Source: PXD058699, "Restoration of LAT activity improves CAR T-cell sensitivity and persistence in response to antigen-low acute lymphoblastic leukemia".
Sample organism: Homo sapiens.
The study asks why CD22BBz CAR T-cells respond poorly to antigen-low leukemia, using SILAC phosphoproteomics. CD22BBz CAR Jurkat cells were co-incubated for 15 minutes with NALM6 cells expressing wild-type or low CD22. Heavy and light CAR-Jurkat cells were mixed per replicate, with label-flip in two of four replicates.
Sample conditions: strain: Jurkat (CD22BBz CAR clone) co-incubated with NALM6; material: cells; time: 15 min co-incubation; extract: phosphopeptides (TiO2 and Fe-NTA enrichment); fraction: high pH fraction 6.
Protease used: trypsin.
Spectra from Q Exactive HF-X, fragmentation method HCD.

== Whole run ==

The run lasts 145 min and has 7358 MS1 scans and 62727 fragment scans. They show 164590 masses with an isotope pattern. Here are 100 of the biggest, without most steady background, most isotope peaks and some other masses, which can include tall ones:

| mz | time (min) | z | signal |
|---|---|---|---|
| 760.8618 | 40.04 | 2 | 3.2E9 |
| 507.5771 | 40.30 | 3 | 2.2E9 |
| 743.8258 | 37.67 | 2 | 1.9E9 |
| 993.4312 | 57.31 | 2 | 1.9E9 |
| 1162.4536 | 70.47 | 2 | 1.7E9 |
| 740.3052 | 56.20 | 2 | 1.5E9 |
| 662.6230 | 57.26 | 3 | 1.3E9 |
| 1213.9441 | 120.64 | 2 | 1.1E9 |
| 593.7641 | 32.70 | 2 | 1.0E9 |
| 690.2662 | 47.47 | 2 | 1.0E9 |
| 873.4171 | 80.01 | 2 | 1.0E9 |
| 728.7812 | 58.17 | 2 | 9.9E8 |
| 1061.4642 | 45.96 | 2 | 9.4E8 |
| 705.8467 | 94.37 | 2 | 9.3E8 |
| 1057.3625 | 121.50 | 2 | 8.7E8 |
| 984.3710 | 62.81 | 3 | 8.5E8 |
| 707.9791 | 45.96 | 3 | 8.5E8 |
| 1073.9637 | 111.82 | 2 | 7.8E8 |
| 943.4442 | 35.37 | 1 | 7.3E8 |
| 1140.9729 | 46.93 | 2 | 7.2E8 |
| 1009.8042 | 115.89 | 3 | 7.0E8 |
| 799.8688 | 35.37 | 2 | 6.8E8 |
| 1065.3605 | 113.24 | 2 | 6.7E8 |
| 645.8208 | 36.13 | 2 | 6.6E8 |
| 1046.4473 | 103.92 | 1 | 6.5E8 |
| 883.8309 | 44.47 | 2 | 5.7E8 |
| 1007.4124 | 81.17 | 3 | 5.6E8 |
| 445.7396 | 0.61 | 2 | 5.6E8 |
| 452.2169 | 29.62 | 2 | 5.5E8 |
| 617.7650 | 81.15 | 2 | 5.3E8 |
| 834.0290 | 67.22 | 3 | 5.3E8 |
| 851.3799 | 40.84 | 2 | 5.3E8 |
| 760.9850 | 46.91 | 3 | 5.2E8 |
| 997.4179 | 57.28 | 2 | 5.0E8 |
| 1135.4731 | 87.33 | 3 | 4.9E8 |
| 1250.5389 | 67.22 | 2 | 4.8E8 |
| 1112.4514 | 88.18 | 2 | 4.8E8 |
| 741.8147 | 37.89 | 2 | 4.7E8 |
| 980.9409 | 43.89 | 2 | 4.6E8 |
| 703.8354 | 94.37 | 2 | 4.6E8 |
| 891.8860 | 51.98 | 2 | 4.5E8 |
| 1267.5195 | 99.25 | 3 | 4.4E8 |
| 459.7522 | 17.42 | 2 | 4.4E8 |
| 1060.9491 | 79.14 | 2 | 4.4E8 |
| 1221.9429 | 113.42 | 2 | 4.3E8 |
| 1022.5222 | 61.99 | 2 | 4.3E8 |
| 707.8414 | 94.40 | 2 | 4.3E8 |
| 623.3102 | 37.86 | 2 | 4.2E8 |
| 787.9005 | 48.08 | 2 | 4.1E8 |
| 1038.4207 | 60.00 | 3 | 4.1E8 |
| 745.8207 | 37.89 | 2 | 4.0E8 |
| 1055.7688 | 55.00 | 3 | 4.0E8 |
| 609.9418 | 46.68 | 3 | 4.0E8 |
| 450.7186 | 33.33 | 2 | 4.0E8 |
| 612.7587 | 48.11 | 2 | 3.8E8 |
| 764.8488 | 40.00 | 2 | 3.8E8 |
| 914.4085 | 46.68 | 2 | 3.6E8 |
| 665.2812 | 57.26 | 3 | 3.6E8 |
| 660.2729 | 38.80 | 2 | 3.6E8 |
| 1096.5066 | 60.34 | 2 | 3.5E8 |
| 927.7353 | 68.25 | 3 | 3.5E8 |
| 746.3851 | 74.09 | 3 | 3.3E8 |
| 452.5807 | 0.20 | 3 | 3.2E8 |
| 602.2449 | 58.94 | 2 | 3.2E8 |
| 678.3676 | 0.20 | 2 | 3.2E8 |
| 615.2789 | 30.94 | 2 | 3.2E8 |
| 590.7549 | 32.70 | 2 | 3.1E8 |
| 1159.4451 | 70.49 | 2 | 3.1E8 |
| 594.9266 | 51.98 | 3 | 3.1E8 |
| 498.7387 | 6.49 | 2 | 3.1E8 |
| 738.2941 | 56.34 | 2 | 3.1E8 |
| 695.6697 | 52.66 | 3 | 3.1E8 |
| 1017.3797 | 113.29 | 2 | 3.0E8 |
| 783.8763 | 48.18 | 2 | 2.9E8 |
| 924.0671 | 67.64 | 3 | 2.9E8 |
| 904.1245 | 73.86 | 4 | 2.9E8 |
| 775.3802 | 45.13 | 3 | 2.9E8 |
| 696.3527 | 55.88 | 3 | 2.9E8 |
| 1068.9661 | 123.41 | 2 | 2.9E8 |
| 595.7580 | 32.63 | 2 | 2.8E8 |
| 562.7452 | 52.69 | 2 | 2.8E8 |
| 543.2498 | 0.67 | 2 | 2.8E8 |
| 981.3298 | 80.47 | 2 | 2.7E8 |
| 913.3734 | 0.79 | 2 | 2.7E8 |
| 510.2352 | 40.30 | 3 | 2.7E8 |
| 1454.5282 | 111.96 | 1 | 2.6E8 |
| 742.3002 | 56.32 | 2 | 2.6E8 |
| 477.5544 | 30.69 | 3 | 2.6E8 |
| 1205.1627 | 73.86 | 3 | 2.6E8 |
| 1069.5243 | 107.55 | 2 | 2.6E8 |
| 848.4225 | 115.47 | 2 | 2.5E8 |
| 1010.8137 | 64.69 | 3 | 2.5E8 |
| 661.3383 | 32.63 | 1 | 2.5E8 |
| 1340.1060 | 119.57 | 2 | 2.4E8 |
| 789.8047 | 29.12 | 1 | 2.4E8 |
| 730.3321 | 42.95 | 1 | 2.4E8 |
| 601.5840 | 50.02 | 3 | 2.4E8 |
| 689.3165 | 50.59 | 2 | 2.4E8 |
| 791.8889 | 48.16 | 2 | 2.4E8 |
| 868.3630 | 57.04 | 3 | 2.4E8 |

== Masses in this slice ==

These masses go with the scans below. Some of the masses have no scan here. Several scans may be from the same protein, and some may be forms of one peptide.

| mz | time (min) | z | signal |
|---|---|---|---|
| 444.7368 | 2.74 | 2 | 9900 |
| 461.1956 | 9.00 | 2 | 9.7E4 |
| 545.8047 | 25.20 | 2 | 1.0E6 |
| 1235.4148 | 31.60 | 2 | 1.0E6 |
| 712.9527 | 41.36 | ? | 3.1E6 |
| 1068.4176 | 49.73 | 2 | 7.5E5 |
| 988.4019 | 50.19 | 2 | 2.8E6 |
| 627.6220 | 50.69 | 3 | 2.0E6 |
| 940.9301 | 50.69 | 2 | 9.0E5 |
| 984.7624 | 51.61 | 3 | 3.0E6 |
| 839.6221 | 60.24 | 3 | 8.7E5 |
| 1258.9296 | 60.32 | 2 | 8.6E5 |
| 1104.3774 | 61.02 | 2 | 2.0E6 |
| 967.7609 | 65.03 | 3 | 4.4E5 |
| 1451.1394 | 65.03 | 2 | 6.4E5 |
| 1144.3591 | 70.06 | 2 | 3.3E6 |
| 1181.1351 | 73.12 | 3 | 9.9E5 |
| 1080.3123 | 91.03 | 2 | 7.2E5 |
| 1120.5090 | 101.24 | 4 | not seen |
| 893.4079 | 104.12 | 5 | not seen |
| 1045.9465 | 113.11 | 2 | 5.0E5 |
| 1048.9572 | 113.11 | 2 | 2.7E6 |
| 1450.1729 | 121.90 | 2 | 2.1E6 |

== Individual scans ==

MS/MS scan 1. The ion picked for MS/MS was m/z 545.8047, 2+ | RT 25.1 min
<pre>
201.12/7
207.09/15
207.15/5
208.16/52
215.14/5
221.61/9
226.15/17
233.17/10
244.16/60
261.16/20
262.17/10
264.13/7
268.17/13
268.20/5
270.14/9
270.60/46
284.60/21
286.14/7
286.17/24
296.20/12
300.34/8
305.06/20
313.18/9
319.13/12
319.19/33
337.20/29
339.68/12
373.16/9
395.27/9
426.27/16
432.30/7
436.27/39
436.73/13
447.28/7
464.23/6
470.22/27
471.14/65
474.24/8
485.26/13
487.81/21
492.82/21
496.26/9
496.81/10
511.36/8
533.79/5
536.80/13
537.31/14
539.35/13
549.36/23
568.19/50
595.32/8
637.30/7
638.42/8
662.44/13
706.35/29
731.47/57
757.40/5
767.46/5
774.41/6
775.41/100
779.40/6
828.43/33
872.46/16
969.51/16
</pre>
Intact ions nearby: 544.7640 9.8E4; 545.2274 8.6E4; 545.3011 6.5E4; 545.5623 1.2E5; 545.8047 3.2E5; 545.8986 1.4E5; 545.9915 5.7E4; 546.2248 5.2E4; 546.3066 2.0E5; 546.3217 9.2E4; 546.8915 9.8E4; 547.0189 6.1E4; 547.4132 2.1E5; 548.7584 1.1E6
Annotation: [(208.16, "y2+"), (337.20, "y3+"), (436.27, "y4+"), (549.36, "y5+"), (662.44, "y6+"), (262.17, "b2+"), (319.19, "y3-H2O+"), (731.47, "y7-H3PO4+"), (432.30, "y8-H3PO4++"), (244.16, "b2-H2O+"), (496.81, "prec-H3PO4++"), (536.80, "prec-H2O++"), (537.31, "prec-H2O++ 13C")]
Proposed peptides:
1) EK[Label:2H(4)]S[Phospho]LIVEGK[Label:2H(4)] 99%

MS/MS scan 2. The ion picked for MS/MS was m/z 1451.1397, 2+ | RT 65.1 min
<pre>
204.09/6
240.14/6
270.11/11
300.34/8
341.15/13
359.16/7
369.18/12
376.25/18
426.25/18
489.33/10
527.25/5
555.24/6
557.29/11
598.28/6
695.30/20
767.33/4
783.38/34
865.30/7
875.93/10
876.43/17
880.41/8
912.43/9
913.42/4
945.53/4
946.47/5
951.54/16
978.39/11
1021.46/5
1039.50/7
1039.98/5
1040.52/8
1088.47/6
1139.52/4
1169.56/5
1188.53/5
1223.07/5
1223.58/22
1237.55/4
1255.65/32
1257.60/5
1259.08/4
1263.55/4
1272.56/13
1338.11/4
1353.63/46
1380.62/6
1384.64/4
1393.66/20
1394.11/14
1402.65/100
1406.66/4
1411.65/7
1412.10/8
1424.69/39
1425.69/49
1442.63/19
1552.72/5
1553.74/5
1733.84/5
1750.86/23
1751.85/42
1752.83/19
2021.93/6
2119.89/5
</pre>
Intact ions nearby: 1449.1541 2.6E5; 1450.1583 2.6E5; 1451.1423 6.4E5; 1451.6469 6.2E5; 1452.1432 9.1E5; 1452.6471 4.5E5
Annotation: [(426.25, "y4+"), (557.29, "y5+"), (783.38, "y7+"), (912.43, "y8+"), (1040.52, "y9+"), (1169.56, "y10+"), (1424.69, "y13+"), (1552.72, "y14+"), (1750.86, "y16+"), (875.93, "y16++"), (359.16, "b4+"), (527.25, "b6+"), (598.28, "b7+"), (1406.66, "y13-H2O+"), (1733.84, "y16-NH3+"), (1223.07, "y24-H3PO4++"), (1263.55, "y24-NH3++"), (270.11, "b3-H2O+"), (341.15, "b4-H2O+"), (1442.63, "prec-NH3++"), (240.14, "APA internal"), (369.18, "PAAE internal"), (555.24, "PAAEGE internal"), (876.43, "y16++ 13C"), (1425.69, "y13+ 13C"), (1751.85, "y16+ 13C")]
Proposed peptides:
1) [Acetyl]-SASAPAAEGEGT[Phospho]PTQPASEKEPEMPGPR 90%

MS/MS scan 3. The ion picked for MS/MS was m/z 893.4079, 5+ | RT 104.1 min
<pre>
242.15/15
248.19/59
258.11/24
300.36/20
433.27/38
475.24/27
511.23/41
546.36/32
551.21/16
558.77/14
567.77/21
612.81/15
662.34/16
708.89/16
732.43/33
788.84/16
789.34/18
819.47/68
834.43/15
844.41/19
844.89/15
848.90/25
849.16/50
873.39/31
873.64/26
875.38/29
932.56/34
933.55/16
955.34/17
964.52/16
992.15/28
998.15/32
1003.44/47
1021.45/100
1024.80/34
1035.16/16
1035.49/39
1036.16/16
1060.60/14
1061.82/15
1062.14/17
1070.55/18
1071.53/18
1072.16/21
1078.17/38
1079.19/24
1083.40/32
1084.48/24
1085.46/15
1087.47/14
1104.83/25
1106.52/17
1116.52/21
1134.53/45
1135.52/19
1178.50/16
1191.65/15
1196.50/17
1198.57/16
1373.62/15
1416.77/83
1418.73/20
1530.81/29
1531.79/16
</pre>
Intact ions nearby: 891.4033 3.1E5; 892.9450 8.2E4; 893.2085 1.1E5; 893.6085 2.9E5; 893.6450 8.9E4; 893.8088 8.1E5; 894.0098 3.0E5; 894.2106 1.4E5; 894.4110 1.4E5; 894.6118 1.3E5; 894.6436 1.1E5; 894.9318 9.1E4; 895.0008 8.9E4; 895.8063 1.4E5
Annotation: [(248.19, "y2+"), (433.27, "y4+"), (546.36, "y5+"), (732.43, "y6+"), (819.47, "y7+"), (932.56, "y8+"), (1191.65, "y10+"), (1416.77, "y12+"), (708.89, "y12++"), (1530.81, "y13+"), (834.43, "y14++"), (964.52, "y16++"), (1070.55, "y18++"), (1024.80, "y26+++"), (1021.45, "b9+"), (511.23, "b9++"), (1134.53, "b10+"), (567.77, "b10++"), (475.24, "b4-H2O+"), (875.38, "b8-H2O+"), (1003.44, "b9-H2O+"), (1116.52, "b10-H2O+"), (558.77, "b10-H2O++"), (1373.62, "b12-H2O+"), (242.15, "QI internal"), (258.11, "QE internal")]
Proposed peptides:
1) ENSR[Label:13C(6)]PMGDQIQEPESEHGS[Phospho]EPDFLHNPQMQISWLGQPK[Label:2H(4)] 45%
2) ENSR[Label:13C(6)]PMGDQIQEPES[Phospho]EHGSEPDFLHNPQMQISWLGQPK[Label:2H(4)] 40%

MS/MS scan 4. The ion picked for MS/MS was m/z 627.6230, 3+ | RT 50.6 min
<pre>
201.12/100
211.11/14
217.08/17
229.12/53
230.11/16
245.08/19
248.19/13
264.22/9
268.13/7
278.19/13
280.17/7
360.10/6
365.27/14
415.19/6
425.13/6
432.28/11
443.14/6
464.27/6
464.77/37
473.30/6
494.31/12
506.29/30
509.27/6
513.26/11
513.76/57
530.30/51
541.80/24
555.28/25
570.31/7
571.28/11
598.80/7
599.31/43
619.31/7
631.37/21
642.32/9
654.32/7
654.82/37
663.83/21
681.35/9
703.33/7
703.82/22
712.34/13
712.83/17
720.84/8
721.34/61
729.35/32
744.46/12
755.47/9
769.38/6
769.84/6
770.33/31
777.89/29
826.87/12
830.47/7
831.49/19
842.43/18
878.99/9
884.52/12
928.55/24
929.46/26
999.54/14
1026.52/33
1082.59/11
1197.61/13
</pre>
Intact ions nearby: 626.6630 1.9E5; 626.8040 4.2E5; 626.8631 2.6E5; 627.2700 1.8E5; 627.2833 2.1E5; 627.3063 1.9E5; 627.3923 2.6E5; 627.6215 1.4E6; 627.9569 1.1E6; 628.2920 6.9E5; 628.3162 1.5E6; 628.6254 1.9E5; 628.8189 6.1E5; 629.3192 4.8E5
Annotation: [(264.22, "y2+"), (365.27, "y3+"), (494.31, "y4+"), (755.47, "y6+"), (884.52, "y7+"), (999.54, "y8+"), (770.33, "y12++"), (826.87, "y13++"), (229.12, "b2+"), (1082.59, "y9-H3PO4+"), (541.80, "y9-H3PO4++"), (1197.61, "y10-H3PO4+"), (599.31, "y10-H3PO4++"), (663.83, "y11-H3PO4++"), (703.82, "y11-H2O++"), (721.34, "y12-H3PO4++"), (777.89, "y13-H3PO4++"), (211.11, "b2-H2O+"), (201.12, "a2+"), (217.08, "DE-CO internal"), (245.08, "DE internal"), (360.10, "DED internal")]
Proposed peptides:
1) EVLDEDT[Phospho]DEEK[Label:2H(4)]ETLK[Label:2H(4)] 99%

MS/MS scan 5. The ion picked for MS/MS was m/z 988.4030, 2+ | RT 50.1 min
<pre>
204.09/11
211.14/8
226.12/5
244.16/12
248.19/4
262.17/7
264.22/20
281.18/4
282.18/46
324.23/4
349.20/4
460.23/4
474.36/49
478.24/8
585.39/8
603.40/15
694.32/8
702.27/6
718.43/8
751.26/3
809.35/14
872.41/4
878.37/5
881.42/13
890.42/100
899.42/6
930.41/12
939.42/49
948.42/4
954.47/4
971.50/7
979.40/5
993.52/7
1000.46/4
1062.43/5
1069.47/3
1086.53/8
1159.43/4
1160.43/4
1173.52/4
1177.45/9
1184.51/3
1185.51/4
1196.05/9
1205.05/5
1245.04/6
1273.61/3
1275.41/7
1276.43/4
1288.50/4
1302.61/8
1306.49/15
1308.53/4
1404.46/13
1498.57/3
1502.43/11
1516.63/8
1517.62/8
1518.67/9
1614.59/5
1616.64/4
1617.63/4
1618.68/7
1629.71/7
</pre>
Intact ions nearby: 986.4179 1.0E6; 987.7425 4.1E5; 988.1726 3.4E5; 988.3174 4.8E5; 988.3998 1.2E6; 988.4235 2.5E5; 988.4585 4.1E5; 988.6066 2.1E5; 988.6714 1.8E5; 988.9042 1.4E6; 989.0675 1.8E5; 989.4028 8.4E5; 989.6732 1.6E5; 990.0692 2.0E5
Annotation: [(264.22, "y2+"), (474.36, "y4+"), (603.40, "y5+"), (718.43, "y6+"), (1000.46, "y8+"), (1498.57, "y12+"), (262.17, "b2+"), (349.20, "b3+"), (478.24, "b4+"), (694.32, "b6+"), (809.35, "b7+"), (1502.43, "b12+"), (585.39, "y5-H2O+"), (1069.47, "y9-H3PO4+"), (1184.51, "y10-H3PO4+"), (1616.64, "y14-H3PO4+"), (244.16, "b2-H2O+"), (460.23, "b4-H2O+"), (878.37, "b8-H3PO4+"), (1275.41, "b11-H3PO4+"), (1404.46, "b12-H3PO4+"), (751.26, "b13-H3PO4++"), (1614.59, "b14-H3PO4+"), (939.42, "prec-H3PO4++"), (979.40, "prec-H2O++"), (211.14, "PL internal"), (324.23, "PLI internal"), (1185.51, "y10-H3PO4+ 13C"), (1617.63, "y14-H3PO4+ 13C")]
Proposed peptides:
1) K[Label:2H(4)]ESESEDS[Phospho]S[Phospho]DDEPLIK[Label:2H(4)] 99%

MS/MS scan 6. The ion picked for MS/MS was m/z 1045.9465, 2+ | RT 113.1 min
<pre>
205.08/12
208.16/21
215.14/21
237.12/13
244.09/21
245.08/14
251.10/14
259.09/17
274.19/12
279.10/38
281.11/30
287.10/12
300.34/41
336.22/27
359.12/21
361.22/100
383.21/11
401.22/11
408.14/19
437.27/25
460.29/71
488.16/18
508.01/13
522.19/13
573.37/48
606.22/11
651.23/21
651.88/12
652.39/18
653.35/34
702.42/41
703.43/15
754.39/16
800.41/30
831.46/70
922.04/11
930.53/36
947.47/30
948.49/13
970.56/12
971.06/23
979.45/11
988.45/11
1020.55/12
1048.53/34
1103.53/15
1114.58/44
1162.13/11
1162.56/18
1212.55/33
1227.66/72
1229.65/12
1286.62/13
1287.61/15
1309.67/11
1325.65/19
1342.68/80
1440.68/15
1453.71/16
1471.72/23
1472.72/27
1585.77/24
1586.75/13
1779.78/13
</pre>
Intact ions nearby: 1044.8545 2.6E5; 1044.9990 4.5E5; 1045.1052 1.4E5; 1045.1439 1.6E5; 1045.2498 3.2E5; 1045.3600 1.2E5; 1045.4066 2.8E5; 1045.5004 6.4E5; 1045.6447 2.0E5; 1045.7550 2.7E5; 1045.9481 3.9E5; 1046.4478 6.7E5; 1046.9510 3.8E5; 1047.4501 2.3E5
Annotation: [(274.19, "y2+"), (361.22, "y3+"), (460.29, "y4+"), (573.37, "y5+"), (702.42, "y6+"), (831.46, "y7+"), (930.53, "y8+"), (1212.55, "y10+"), (1325.65, "y11+"), (1440.68, "y12+"), (279.10, "b2+"), (408.14, "b3+"), (522.19, "b4+"), (651.23, "b5+"), (1114.58, "y10-H3PO4+"), (1227.66, "y11-H3PO4+"), (1342.68, "y12-H3PO4+"), (1471.72, "y13-H3PO4+"), (1585.77, "y14-H3PO4+"), (251.10, "a2+"), (244.09, "EN internal"), (245.08, "DE internal"), (259.09, "EE internal"), (359.12, "DEN internal"), (488.16, "DENE internal"), (1472.72, "y13-H3PO4+ 13C")]
Proposed peptides:
1) YDENEDLS[Phospho]DVEEIVSVR 99%

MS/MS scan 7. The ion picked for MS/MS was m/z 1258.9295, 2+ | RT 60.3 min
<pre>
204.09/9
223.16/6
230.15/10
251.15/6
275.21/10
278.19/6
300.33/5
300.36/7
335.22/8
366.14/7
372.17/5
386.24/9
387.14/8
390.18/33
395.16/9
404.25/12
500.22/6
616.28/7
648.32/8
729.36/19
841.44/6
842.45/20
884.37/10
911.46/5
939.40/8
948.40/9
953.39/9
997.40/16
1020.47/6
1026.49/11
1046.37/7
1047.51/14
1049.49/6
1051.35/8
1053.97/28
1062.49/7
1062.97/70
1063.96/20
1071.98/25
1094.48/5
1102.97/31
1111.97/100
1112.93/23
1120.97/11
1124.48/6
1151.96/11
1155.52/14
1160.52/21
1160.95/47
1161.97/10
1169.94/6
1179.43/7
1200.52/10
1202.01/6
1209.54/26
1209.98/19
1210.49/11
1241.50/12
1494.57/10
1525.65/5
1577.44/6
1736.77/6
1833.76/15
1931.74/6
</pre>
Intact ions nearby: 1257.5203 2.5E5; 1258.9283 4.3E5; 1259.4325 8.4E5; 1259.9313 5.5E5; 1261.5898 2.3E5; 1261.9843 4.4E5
Annotation: [(275.21, "y2+"), (404.25, "y3+"), (648.32, "y5+"), (230.15, "b2+"), (390.18, "b3+"), (616.28, "b5+"), (729.36, "b6+"), (842.45, "b7+"), (1124.48, "b9+"), (386.24, "y3-H2O+"), (1577.44, "y12-H3PO4+"), (372.17, "b3-H2O+"), (911.46, "b8-H3PO4+"), (1026.49, "b9-H3PO4+")]
Proposed peptides:
1) TKC[Carbamidomethyl]PEILS[Phospho]DES[Phospho]S[Phospho]S[Phospho]DEDEKK 98%

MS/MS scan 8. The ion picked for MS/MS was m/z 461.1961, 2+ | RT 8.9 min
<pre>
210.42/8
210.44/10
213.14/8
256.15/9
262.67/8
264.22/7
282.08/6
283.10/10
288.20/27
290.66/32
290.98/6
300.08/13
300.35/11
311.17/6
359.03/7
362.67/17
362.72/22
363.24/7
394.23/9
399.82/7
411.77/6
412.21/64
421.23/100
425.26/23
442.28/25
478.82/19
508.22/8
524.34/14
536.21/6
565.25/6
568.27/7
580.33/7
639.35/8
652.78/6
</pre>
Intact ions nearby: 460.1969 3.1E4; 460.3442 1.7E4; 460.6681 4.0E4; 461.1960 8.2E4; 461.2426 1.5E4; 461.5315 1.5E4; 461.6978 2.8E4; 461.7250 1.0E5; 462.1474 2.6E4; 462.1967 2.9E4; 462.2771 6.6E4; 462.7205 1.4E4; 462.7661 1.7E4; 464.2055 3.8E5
Annotation: [(288.20, "y2+"), (425.26, "y3+"), (524.34, "y4+"), (262.67, "y4++"), (639.35, "y5+"), (300.08, "b3-H3PO4+"), (536.21, "b5-H3PO4+"), (412.21, "prec-H3PO4++")]
Proposed peptides:
1) S[Phospho]DDVHLR 99%

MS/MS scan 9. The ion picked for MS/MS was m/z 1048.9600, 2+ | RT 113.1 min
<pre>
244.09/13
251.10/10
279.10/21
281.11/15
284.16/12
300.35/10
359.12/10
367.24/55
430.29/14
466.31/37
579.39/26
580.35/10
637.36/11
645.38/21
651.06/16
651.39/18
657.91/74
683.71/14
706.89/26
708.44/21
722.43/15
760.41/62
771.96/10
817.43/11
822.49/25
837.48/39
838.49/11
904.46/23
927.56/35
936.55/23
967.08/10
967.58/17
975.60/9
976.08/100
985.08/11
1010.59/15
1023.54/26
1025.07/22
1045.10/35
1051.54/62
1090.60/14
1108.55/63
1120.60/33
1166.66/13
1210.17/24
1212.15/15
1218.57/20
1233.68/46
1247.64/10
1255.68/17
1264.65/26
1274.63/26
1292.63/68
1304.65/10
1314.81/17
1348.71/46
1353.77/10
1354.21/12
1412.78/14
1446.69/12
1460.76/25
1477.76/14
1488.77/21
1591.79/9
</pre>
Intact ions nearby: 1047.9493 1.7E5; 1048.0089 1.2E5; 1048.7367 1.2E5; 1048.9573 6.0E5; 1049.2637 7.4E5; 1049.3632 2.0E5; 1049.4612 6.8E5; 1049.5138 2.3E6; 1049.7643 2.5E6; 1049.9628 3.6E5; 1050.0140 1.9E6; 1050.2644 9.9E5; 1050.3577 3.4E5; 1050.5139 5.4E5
Compared with scan 6, the neutral mass is about 6.03 Da heavier. Shared peaks include that scan's b2+. Moved by the same mass: that scan's y3+ to 367.24, y4+ to 466.31, y5+ to 579.39, y6+ to 708.44, y7+ to 837.48.
Annotation: [(367.24, "y3+"), (466.31, "y4+"), (579.39, "y5+"), (708.44, "y6+"), (837.48, "y7+"), (936.55, "y8+"), (1218.57, "y10+"), (1446.69, "y12+"), (279.10, "b2+"), (1120.60, "y10-H3PO4+"), (1233.68, "y11-H3PO4+"), (1348.71, "y12-H3PO4+"), (1477.76, "y13-H3PO4+"), (1591.79, "y14-H3PO4+"), (251.10, "a2+"), (359.12, "DEN internal")]
Proposed peptides:
1) YDENEDLS[Phospho]DVEEIVSVR[Label:13C(6)] 99%

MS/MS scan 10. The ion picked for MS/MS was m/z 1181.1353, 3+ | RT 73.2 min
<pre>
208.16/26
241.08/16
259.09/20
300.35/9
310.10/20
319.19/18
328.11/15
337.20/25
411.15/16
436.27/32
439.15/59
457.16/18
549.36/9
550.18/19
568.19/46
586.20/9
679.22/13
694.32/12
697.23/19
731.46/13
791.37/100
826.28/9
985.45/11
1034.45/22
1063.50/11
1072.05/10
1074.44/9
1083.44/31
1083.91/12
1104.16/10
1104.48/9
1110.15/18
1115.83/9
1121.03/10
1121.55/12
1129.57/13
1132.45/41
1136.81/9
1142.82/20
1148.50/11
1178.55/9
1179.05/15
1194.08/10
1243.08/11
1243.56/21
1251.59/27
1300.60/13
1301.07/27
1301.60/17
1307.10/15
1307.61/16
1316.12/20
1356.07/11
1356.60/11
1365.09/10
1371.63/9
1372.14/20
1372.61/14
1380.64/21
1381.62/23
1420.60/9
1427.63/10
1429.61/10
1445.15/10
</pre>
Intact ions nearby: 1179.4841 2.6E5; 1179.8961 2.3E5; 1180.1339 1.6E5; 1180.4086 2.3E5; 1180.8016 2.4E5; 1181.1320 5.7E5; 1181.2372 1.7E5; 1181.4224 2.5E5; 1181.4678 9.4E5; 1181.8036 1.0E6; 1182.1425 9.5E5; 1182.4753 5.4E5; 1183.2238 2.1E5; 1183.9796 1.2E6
Compared with scan 1, this peptide measures about 2450.79 Da heavier. Recurring here: that scan's y2+, y3+, y4+ and y5+.
Annotation: [(208.16, "y2+"), (337.20, "y3+"), (436.27, "y4+"), (549.36, "y5+"), (1063.50, "y17++"), (1121.03, "y18++"), (1178.55, "y19++"), (1243.08, "y20++"), (1300.60, "y21++"), (1365.09, "y22++"), (1429.61, "y23++"), (259.09, "b2+"), (319.19, "y3-H2O+"), (731.46, "y7-H3PO4+"), (1072.05, "y18-H3PO4++"), (1129.57, "y19-H3PO4++"), (1194.08, "y20-H3PO4++"), (1251.59, "y21-H3PO4++"), (1316.12, "y22-H3PO4++"), (1356.07, "y22-H2O++"), (1356.60, "y22-NH3++"), (1380.64, "y23-H3PO4++"), (1420.60, "y23-H2O++"), (1445.15, "y24-H3PO4++"), (241.08, "b2-H2O+"), (328.11, "b3-H3PO4+"), (457.16, "b4-H3PO4+"), (586.20, "b5-H3PO4+"), (1148.50, "prec-H3PO4+++"), (1179.05, "y19++ 13C")]
Proposed peptides:
1) EES[Phospho]EEEEDEDDEEEEEEEK[Label:2H(4)]EK[Label:2H(4)]S[Phospho]LIVEGK[Label:2H(4)] 99%

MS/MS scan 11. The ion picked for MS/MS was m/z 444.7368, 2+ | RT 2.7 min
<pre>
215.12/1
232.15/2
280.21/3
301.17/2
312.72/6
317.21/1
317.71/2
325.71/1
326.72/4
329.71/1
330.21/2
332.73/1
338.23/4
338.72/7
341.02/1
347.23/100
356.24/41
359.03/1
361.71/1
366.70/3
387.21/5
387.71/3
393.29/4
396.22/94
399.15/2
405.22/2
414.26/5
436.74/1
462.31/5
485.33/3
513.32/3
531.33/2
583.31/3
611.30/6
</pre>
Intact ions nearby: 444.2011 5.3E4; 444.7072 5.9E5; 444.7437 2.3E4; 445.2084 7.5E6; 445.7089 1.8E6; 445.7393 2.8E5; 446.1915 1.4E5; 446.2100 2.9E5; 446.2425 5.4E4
Annotation: none made
Proposed peptides: unassigned

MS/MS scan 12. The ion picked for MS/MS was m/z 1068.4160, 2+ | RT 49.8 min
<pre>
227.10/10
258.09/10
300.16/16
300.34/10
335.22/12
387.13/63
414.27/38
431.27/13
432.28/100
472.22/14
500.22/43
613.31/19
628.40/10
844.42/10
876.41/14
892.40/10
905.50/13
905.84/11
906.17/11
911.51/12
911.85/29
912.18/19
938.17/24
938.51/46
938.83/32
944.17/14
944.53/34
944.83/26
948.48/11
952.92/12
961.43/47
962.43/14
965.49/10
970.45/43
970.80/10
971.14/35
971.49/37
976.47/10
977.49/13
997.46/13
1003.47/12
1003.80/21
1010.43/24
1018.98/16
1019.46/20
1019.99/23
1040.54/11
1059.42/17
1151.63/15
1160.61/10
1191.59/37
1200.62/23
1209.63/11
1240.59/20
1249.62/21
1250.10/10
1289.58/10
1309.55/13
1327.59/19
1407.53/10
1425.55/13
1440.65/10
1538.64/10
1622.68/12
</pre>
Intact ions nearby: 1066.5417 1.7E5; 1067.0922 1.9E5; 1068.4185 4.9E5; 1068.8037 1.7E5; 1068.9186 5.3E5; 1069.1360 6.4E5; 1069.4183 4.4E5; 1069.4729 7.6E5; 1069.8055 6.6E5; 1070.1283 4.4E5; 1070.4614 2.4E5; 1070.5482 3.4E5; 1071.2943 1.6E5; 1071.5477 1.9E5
Annotation: [(258.09, "b2+"), (387.13, "b3+"), (500.22, "b4+"), (613.31, "b5+"), (1425.55, "y12-H3PO4+"), (1538.64, "y13-H3PO4+"), (472.22, "a4+"), (1059.42, "prec-H2O++")]
Proposed peptides:
1) C[Carbamidomethyl]PEILSDESS[Phospho]S[Phospho]DEDEK[Label:2H(4)]K[Label:2H(4)] 10%
2) C[Carbamidomethyl]PEILSDES[Phospho]SS[Phospho]DEDEK[Label:2H(4)]K[Label:2H(4)] 10%
3) C[Carbamidomethyl]PEILSDES[Phospho]S[Phospho]SDEDEK[Label:2H(4)]K[Label:2H(4)] 5%

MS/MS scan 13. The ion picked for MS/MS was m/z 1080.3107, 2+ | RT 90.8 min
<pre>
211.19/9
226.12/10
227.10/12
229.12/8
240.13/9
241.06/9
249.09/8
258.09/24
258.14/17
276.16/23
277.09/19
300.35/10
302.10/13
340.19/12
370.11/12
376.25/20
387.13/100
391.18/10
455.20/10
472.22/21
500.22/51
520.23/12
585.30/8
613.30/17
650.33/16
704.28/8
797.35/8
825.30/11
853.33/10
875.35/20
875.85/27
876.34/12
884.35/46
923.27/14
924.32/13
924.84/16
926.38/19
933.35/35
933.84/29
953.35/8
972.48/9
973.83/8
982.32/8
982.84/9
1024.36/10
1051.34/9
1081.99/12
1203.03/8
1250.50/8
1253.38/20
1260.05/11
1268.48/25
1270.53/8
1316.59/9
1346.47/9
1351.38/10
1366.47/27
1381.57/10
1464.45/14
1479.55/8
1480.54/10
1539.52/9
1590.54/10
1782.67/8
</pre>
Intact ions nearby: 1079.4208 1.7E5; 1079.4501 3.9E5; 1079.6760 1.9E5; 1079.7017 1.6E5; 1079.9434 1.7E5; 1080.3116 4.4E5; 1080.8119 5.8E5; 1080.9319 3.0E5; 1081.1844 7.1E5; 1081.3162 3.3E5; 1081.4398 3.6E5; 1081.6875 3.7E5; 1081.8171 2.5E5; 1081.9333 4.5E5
Annotation: [(276.16, "y2+"), (391.18, "y3+"), (520.23, "y4+"), (258.09, "b2+"), (387.13, "b3+"), (500.22, "b4+"), (613.30, "b5+"), (1024.36, "b8+"), (258.14, "y2-H2O+"), (704.28, "y6-H3PO4+"), (797.35, "b7-H3PO4+"), (926.38, "b8-H3PO4+"), (472.22, "a4+"), (585.30, "a5+"), (340.19, "PEI internal")]
Proposed peptides:
1) C[Carbamidomethyl]PEILS[Phospho]DES[Phospho]S[Phospho]S[Phospho]DEDEK 98%

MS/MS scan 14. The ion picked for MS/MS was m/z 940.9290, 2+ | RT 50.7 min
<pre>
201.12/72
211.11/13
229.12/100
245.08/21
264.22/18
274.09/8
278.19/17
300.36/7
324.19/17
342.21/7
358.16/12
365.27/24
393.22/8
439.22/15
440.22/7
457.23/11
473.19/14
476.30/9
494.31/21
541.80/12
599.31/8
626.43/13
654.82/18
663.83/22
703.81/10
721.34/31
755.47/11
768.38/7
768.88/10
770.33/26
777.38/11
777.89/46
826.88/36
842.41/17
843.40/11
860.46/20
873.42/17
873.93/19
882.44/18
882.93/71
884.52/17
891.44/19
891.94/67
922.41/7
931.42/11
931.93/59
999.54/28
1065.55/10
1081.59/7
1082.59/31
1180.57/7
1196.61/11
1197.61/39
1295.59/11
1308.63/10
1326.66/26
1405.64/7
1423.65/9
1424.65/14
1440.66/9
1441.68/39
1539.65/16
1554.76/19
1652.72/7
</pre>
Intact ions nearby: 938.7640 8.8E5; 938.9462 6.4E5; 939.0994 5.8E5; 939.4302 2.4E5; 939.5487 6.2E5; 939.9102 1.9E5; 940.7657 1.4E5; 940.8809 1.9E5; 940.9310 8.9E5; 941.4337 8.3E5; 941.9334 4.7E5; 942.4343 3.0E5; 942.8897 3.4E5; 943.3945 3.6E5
The same neutral mass as scan 4, in a different charge state and at about the same time. The peaks in common include scan 4's y2+, y3+, y4+, y6+, y7+, y8+, y12++ and y13++.
Annotation: [(264.22, "y2+"), (365.27, "y3+"), (494.31, "y4+"), (626.43, "y5+"), (755.47, "y6+"), (884.52, "y7+"), (999.54, "y8+"), (1180.57, "y9+"), (1295.59, "y10+"), (1424.65, "y11+"), (1539.65, "y12+"), (770.33, "y12++"), (1652.72, "y13+"), (826.88, "y13++"), (229.12, "b2+"), (342.21, "b3+"), (457.23, "b4+"), (476.30, "y4-H2O+"), (1082.59, "y9-H3PO4+"), (541.80, "y9-H3PO4++"), (1197.61, "y10-H3PO4+"), (599.31, "y10-H3PO4++"), (1326.66, "y11-H3PO4+"), (663.83, "y11-H3PO4++"), (703.81, "y11-H2O++"), (1441.68, "y12-H3PO4+"), (721.34, "y12-H3PO4++"), (1554.76, "y13-H3PO4+"), (777.89, "y13-H3PO4++"), (211.11, "b2-H2O+"), (324.19, "b3-H2O+"), (439.22, "b4-H2O+"), (201.12, "a2+"), (891.94, "prec-H3PO4++"), (931.93, "prec-H2O++"), (245.08, "DE internal"), (358.16, "LDE internal"), (473.19, "LDED internal")]
Proposed peptides:
1) EVLDEDT[Phospho]DEEK[Label:2H(4)]ETLK[Label:2H(4)] 99%

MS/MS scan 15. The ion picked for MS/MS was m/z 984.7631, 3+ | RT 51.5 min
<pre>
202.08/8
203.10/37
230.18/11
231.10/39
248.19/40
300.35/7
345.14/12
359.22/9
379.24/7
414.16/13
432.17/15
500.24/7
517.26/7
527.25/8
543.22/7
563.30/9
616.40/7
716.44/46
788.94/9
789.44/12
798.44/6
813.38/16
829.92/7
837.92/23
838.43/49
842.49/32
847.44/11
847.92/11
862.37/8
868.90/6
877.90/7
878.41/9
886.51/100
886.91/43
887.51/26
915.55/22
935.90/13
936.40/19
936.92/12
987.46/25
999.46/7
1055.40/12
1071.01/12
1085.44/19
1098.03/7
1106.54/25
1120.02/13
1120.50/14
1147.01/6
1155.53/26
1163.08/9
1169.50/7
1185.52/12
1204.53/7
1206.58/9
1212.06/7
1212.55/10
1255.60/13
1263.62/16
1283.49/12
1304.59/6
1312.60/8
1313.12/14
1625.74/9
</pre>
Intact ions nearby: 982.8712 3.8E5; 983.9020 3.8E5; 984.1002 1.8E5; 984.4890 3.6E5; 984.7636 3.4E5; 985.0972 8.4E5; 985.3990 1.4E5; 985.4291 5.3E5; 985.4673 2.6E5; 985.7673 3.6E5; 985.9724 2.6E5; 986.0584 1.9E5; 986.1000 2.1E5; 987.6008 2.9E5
Annotation: [(248.19, "y2+"), (563.30, "y5+"), (1085.44, "y9+"), (543.22, "y9++"), (862.37, "y14++"), (1204.53, "y20++"), (231.10, "b2+"), (345.14, "b3+"), (432.17, "b4+"), (230.18, "y2-H2O+"), (359.22, "y3-H2O+"), (987.46, "y9-H3PO4+"), (1283.49, "y11-H3PO4+"), (1625.74, "y14-H3PO4+"), (813.38, "y14-H3PO4++"), (1120.02, "y19-H3PO4++"), (1155.53, "y20-H3PO4++"), (1212.06, "y21-H3PO4++"), (1255.60, "y22-H3PO4++"), (1312.60, "y23-H3PO4++"), (414.16, "b4-H2O+"), (527.25, "b5-H2O+"), (203.10, "a2+")]
Proposed peptides:
1) TENSLANENQQPIK[Label:2H(4)]S[Phospho]EPES[Phospho]EGEEPK[Label:2H(4)] 90%

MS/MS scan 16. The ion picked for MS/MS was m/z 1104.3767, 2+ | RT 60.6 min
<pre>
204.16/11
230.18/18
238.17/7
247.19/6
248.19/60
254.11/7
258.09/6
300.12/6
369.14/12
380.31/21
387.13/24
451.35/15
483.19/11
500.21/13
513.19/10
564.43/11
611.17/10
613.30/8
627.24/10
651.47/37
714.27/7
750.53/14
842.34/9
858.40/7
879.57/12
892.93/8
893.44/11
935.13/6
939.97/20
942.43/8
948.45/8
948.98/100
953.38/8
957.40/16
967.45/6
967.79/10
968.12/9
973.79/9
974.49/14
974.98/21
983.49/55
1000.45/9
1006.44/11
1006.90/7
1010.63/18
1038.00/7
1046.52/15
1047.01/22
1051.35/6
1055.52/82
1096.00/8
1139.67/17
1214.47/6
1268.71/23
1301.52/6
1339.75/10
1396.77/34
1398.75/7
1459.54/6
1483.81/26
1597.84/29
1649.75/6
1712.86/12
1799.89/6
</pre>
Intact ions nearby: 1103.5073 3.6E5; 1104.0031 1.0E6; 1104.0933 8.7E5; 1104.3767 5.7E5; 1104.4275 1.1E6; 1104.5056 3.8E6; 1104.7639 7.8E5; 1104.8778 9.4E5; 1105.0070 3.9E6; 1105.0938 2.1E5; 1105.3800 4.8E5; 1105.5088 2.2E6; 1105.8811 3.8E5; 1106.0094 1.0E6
Annotation: none made
Proposed peptides: unassigned

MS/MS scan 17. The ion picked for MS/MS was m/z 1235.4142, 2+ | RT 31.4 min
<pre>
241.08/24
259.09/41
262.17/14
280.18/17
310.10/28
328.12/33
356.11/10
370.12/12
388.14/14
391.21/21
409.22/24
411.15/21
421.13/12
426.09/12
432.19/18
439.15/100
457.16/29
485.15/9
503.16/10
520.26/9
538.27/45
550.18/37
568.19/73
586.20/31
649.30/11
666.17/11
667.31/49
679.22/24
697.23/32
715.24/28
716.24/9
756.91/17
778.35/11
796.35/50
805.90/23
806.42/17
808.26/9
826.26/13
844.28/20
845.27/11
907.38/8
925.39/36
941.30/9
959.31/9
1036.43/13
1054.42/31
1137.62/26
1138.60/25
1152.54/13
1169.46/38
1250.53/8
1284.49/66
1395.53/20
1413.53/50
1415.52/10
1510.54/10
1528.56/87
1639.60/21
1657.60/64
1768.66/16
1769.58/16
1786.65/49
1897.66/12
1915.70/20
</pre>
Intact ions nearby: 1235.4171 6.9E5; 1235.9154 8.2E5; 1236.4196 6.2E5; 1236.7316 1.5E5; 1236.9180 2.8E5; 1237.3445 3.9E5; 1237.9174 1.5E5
Annotation: [(280.18, "y2+"), (409.22, "y3+"), (538.27, "y4+"), (667.31, "y5+"), (796.35, "y6+"), (925.39, "y7+"), (1169.46, "y9+"), (1284.49, "y10+"), (1413.53, "y11+"), (1528.56, "y12+"), (1657.60, "y13+"), (1786.65, "y14+"), (1915.70, "y15+"), (259.09, "b2+"), (426.09, "b3+"), (262.17, "y2-H2O+"), (391.21, "y3-H2O+"), (520.26, "y4-H2O+"), (649.30, "y5-H2O+"), (778.35, "y6-H2O+"), (907.38, "y7-H2O+"), (1036.43, "y8-H2O+"), (1395.53, "y11-H2O+"), (1510.54, "y12-H2O+"), (1639.60, "y13-H2O+"), (1897.66, "y15-H2O+"), (241.08, "b2-H2O+"), (328.12, "b3-H3PO4+"), (457.16, "b4-H3PO4+"), (586.20, "b5-H3PO4+"), (666.17, "b5-H2O+"), (715.24, "b6-H3PO4+"), (844.28, "b7-H3PO4+"), (959.31, "b8-H3PO4+"), (370.12, "EEE-H2O internal"), (388.14, "EEE internal"), (503.16, "EEED internal")]
Proposed peptides:
1) EES[Phospho]EEEEDEDDEEEEEEEK[Label:2H(4)] 99%

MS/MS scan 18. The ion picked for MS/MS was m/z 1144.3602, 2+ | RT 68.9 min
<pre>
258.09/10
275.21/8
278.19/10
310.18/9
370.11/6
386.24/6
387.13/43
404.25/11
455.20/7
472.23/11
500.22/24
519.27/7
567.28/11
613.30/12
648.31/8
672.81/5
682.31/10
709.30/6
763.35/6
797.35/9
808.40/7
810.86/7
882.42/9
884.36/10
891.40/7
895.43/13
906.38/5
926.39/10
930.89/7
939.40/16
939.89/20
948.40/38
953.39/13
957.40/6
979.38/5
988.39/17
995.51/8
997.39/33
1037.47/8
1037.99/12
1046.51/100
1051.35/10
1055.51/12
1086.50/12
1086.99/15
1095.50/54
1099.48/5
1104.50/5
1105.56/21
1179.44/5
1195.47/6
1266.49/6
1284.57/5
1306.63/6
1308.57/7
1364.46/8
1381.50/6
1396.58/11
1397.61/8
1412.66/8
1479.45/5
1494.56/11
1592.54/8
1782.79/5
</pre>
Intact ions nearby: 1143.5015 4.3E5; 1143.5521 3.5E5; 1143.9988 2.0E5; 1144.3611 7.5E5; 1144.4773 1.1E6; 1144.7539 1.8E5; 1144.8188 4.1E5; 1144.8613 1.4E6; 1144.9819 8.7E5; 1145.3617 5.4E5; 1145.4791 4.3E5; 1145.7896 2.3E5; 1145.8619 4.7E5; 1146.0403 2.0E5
Compared with scan 13, this peptide measures about 128.10 Da heavier. The peaks in common include that scan's b2+, b3+, b4+ and b5+. Moved by the same mass: that scan's y2+ to 404.25 (y3+ here), y3+ to 519.27 (y4+ here), y4+ to 648.31 (y5+ here).
Annotation: [(275.21, "y2+"), (404.25, "y3+"), (519.27, "y4+"), (648.31, "y5+"), (763.35, "y6+"), (258.09, "b2+"), (387.13, "b3+"), (500.22, "b4+"), (613.30, "b5+"), (386.24, "y3-H2O+"), (682.31, "b6-H3PO4+"), (797.35, "b7-H3PO4+"), (926.39, "b8-H3PO4+"), (472.23, "a4+")]
Proposed peptides:
1) C[Carbamidomethyl]PEILS[Phospho]DES[Phospho]S[Phospho]S[Phospho]DEDEKK 95%

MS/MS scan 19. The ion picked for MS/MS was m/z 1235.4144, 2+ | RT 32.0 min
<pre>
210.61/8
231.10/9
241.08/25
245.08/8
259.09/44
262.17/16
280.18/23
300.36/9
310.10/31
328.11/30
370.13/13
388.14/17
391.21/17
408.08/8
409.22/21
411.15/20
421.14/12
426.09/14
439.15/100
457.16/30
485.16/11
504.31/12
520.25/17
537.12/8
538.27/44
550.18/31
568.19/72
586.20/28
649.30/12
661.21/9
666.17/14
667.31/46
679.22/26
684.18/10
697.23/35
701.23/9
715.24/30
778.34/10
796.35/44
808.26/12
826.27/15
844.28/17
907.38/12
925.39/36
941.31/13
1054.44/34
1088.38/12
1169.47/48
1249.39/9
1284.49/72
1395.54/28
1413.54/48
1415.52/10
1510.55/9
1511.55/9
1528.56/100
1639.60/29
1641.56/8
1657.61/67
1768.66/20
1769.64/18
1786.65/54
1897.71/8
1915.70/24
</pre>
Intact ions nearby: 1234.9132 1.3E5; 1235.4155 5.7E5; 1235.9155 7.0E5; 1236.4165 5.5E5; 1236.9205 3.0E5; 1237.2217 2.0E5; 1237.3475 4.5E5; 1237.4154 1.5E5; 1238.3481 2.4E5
The same precursor as scan 17. The peaks in common include that scan's y7+, y9+, y10+, y11+, y12+, y13+, y14+ and y15+.
Annotation: [(280.18, "y2+"), (409.22, "y3+"), (538.27, "y4+"), (667.31, "y5+"), (796.35, "y6+"), (925.39, "y7+"), (1054.44, "y8+"), (1169.47, "y9+"), (1284.49, "y10+"), (1413.54, "y11+"), (1528.56, "y12+"), (1657.61, "y13+"), (1786.65, "y14+"), (1915.70, "y15+"), (259.09, "b2+"), (426.09, "b3+"), (684.18, "b5+"), (262.17, "y2-H2O+"), (391.21, "y3-H2O+"), (520.25, "y4-H2O+"), (649.30, "y5-H2O+"), (778.34, "y6-H2O+"), (907.38, "y7-H2O+"), (1395.54, "y11-H2O+"), (1510.55, "y12-H2O+"), (1511.55, "y12-NH3+"), (1639.60, "y13-H2O+"), (1768.66, "y14-H2O+"), (1769.64, "y14-NH3+"), (241.08, "b2-H2O+"), (328.11, "b3-H3PO4+"), (408.08, "b3-H2O+"), (457.16, "b4-H3PO4+"), (537.12, "b4-H2O+"), (586.20, "b5-H3PO4+"), (666.17, "b5-H2O+"), (715.24, "b6-H3PO4+"), (844.28, "b7-H3PO4+"), (231.10, "a2+"), (245.08, "ED internal"), (370.13, "EEE-H2O internal"), (388.14, "EEE internal")]
Proposed peptides:
1) EES[Phospho]EEEEDEDDEEEEEEEK[Label:2H(4)] 99%

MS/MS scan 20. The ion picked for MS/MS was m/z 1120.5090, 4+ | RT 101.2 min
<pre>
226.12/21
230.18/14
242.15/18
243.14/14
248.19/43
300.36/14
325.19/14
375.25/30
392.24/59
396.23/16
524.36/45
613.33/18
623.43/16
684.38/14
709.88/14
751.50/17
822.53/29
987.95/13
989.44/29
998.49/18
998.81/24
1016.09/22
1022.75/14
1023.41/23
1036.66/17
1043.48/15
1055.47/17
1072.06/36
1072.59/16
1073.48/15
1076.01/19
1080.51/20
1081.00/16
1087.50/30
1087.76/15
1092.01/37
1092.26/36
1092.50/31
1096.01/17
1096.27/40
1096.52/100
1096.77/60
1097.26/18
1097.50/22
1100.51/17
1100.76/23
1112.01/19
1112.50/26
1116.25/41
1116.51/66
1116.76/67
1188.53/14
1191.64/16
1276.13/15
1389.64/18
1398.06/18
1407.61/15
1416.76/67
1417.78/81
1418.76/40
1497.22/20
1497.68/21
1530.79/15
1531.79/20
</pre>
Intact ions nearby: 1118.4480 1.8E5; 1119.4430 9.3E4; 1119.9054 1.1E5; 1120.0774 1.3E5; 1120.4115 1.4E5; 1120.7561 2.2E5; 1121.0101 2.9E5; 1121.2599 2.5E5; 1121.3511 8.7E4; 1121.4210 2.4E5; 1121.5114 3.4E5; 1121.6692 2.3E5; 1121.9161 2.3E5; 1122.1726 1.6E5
Annotation: none made
Proposed peptides: unidentified

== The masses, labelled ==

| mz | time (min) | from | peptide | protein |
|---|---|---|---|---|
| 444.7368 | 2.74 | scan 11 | no label | - |
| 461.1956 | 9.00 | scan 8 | S[Phospho]DDVHLR | KDM2B |
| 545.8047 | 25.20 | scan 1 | EK[Label:2H(4)]S[Phospho]LIVEGK[Label:2H(4)] | DEK |
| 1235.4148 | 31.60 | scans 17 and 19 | EES[Phospho]EEEEDEDDEEEEEEEK[Label:2H(4)] | DEK |
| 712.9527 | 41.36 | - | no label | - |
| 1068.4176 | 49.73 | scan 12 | C[Carbamidomethyl]PEILSDESS[Phospho]S[Phospho]DEDEK[Label:2H(4)]K[Label:2H(4)] (only a guess) | DEK, if the peptide is right |
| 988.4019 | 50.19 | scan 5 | K[Label:2H(4)]ESESEDS[Phospho]S[Phospho]DDEPLIK[Label:2H(4)] | DEK |
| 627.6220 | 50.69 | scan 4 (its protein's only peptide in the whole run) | EVLDEDT[Phospho]DEEK[Label:2H(4)]ETLK[Label:2H(4)] | RABGAP1 (rests on one peptide) |
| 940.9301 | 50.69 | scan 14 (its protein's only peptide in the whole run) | EVLDEDT[Phospho]DEEK[Label:2H(4)]ETLK[Label:2H(4)] | RABGAP1 (rests on one peptide) |
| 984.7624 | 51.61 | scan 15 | TENSLANENQQPIK[Label:2H(4)]S[Phospho]EPES[Phospho]EGEEPK[Label:2H(4)] | KDM2B |
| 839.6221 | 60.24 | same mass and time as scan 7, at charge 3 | TKC[Carbamidomethyl]PEILS[Phospho]DES[Phospho]S[Phospho]S[Phospho]DEDEKK | DEK |
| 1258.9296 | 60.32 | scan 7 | TKC[Carbamidomethyl]PEILS[Phospho]DES[Phospho]S[Phospho]S[Phospho]DEDEKK | DEK |
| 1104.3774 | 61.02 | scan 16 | no label | - |
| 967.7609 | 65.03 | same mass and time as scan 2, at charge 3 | [Acetyl]-SASAPAAEGEGT[Phospho]PTQPASEKEPEMPGPR | DEK |
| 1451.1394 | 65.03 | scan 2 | [Acetyl]-SASAPAAEGEGT[Phospho]PTQPASEKEPEMPGPR | DEK |
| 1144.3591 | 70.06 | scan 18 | C[Carbamidomethyl]PEILS[Phospho]DES[Phospho]S[Phospho]S[Phospho]DEDEKK | DEK |
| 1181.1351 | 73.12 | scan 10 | EES[Phospho]EEEEDEDDEEEEEEEK[Label:2H(4)]EK[Label:2H(4)]S[Phospho]LIVEGK[Label:2H(4)] | DEK |
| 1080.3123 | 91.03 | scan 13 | C[Carbamidomethyl]PEILS[Phospho]DES[Phospho]S[Phospho]S[Phospho]DEDEK | DEK |
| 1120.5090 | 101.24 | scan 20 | no label | - |
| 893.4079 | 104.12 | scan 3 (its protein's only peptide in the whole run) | ENSR[Label:13C(6)]PMGDQIQEPESEHGS[Phospho]EPDFLHNPQMQISWLGQPK[Label:2H(4)] (site uncertain) | STAG1 (rests on one peptide) |
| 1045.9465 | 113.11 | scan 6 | YDENEDLS[Phospho]DVEEIVSVR | KDM2B |
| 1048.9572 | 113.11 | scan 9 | YDENEDLS[Phospho]DVEEIVSVR[Label:13C(6)] | KDM2B |
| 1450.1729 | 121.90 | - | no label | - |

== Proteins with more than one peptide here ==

- Scans 1, 2, 5, 7, 10, 13, 17, 18 and 19: 8 peptides of Protein DEK (DEK, P35659). These scans cover residues 2-57, 220-238 and 299-314 of its 375 residues. Scan 12 may belong here too.
- Scans 6, 8, 9 and 15: 3 peptides of Lysine-specific demethylase 2B (KDM2B, Q8NHM5). These scans cover residues 50-66, 795-801 and 961-985 of its 1336 residues.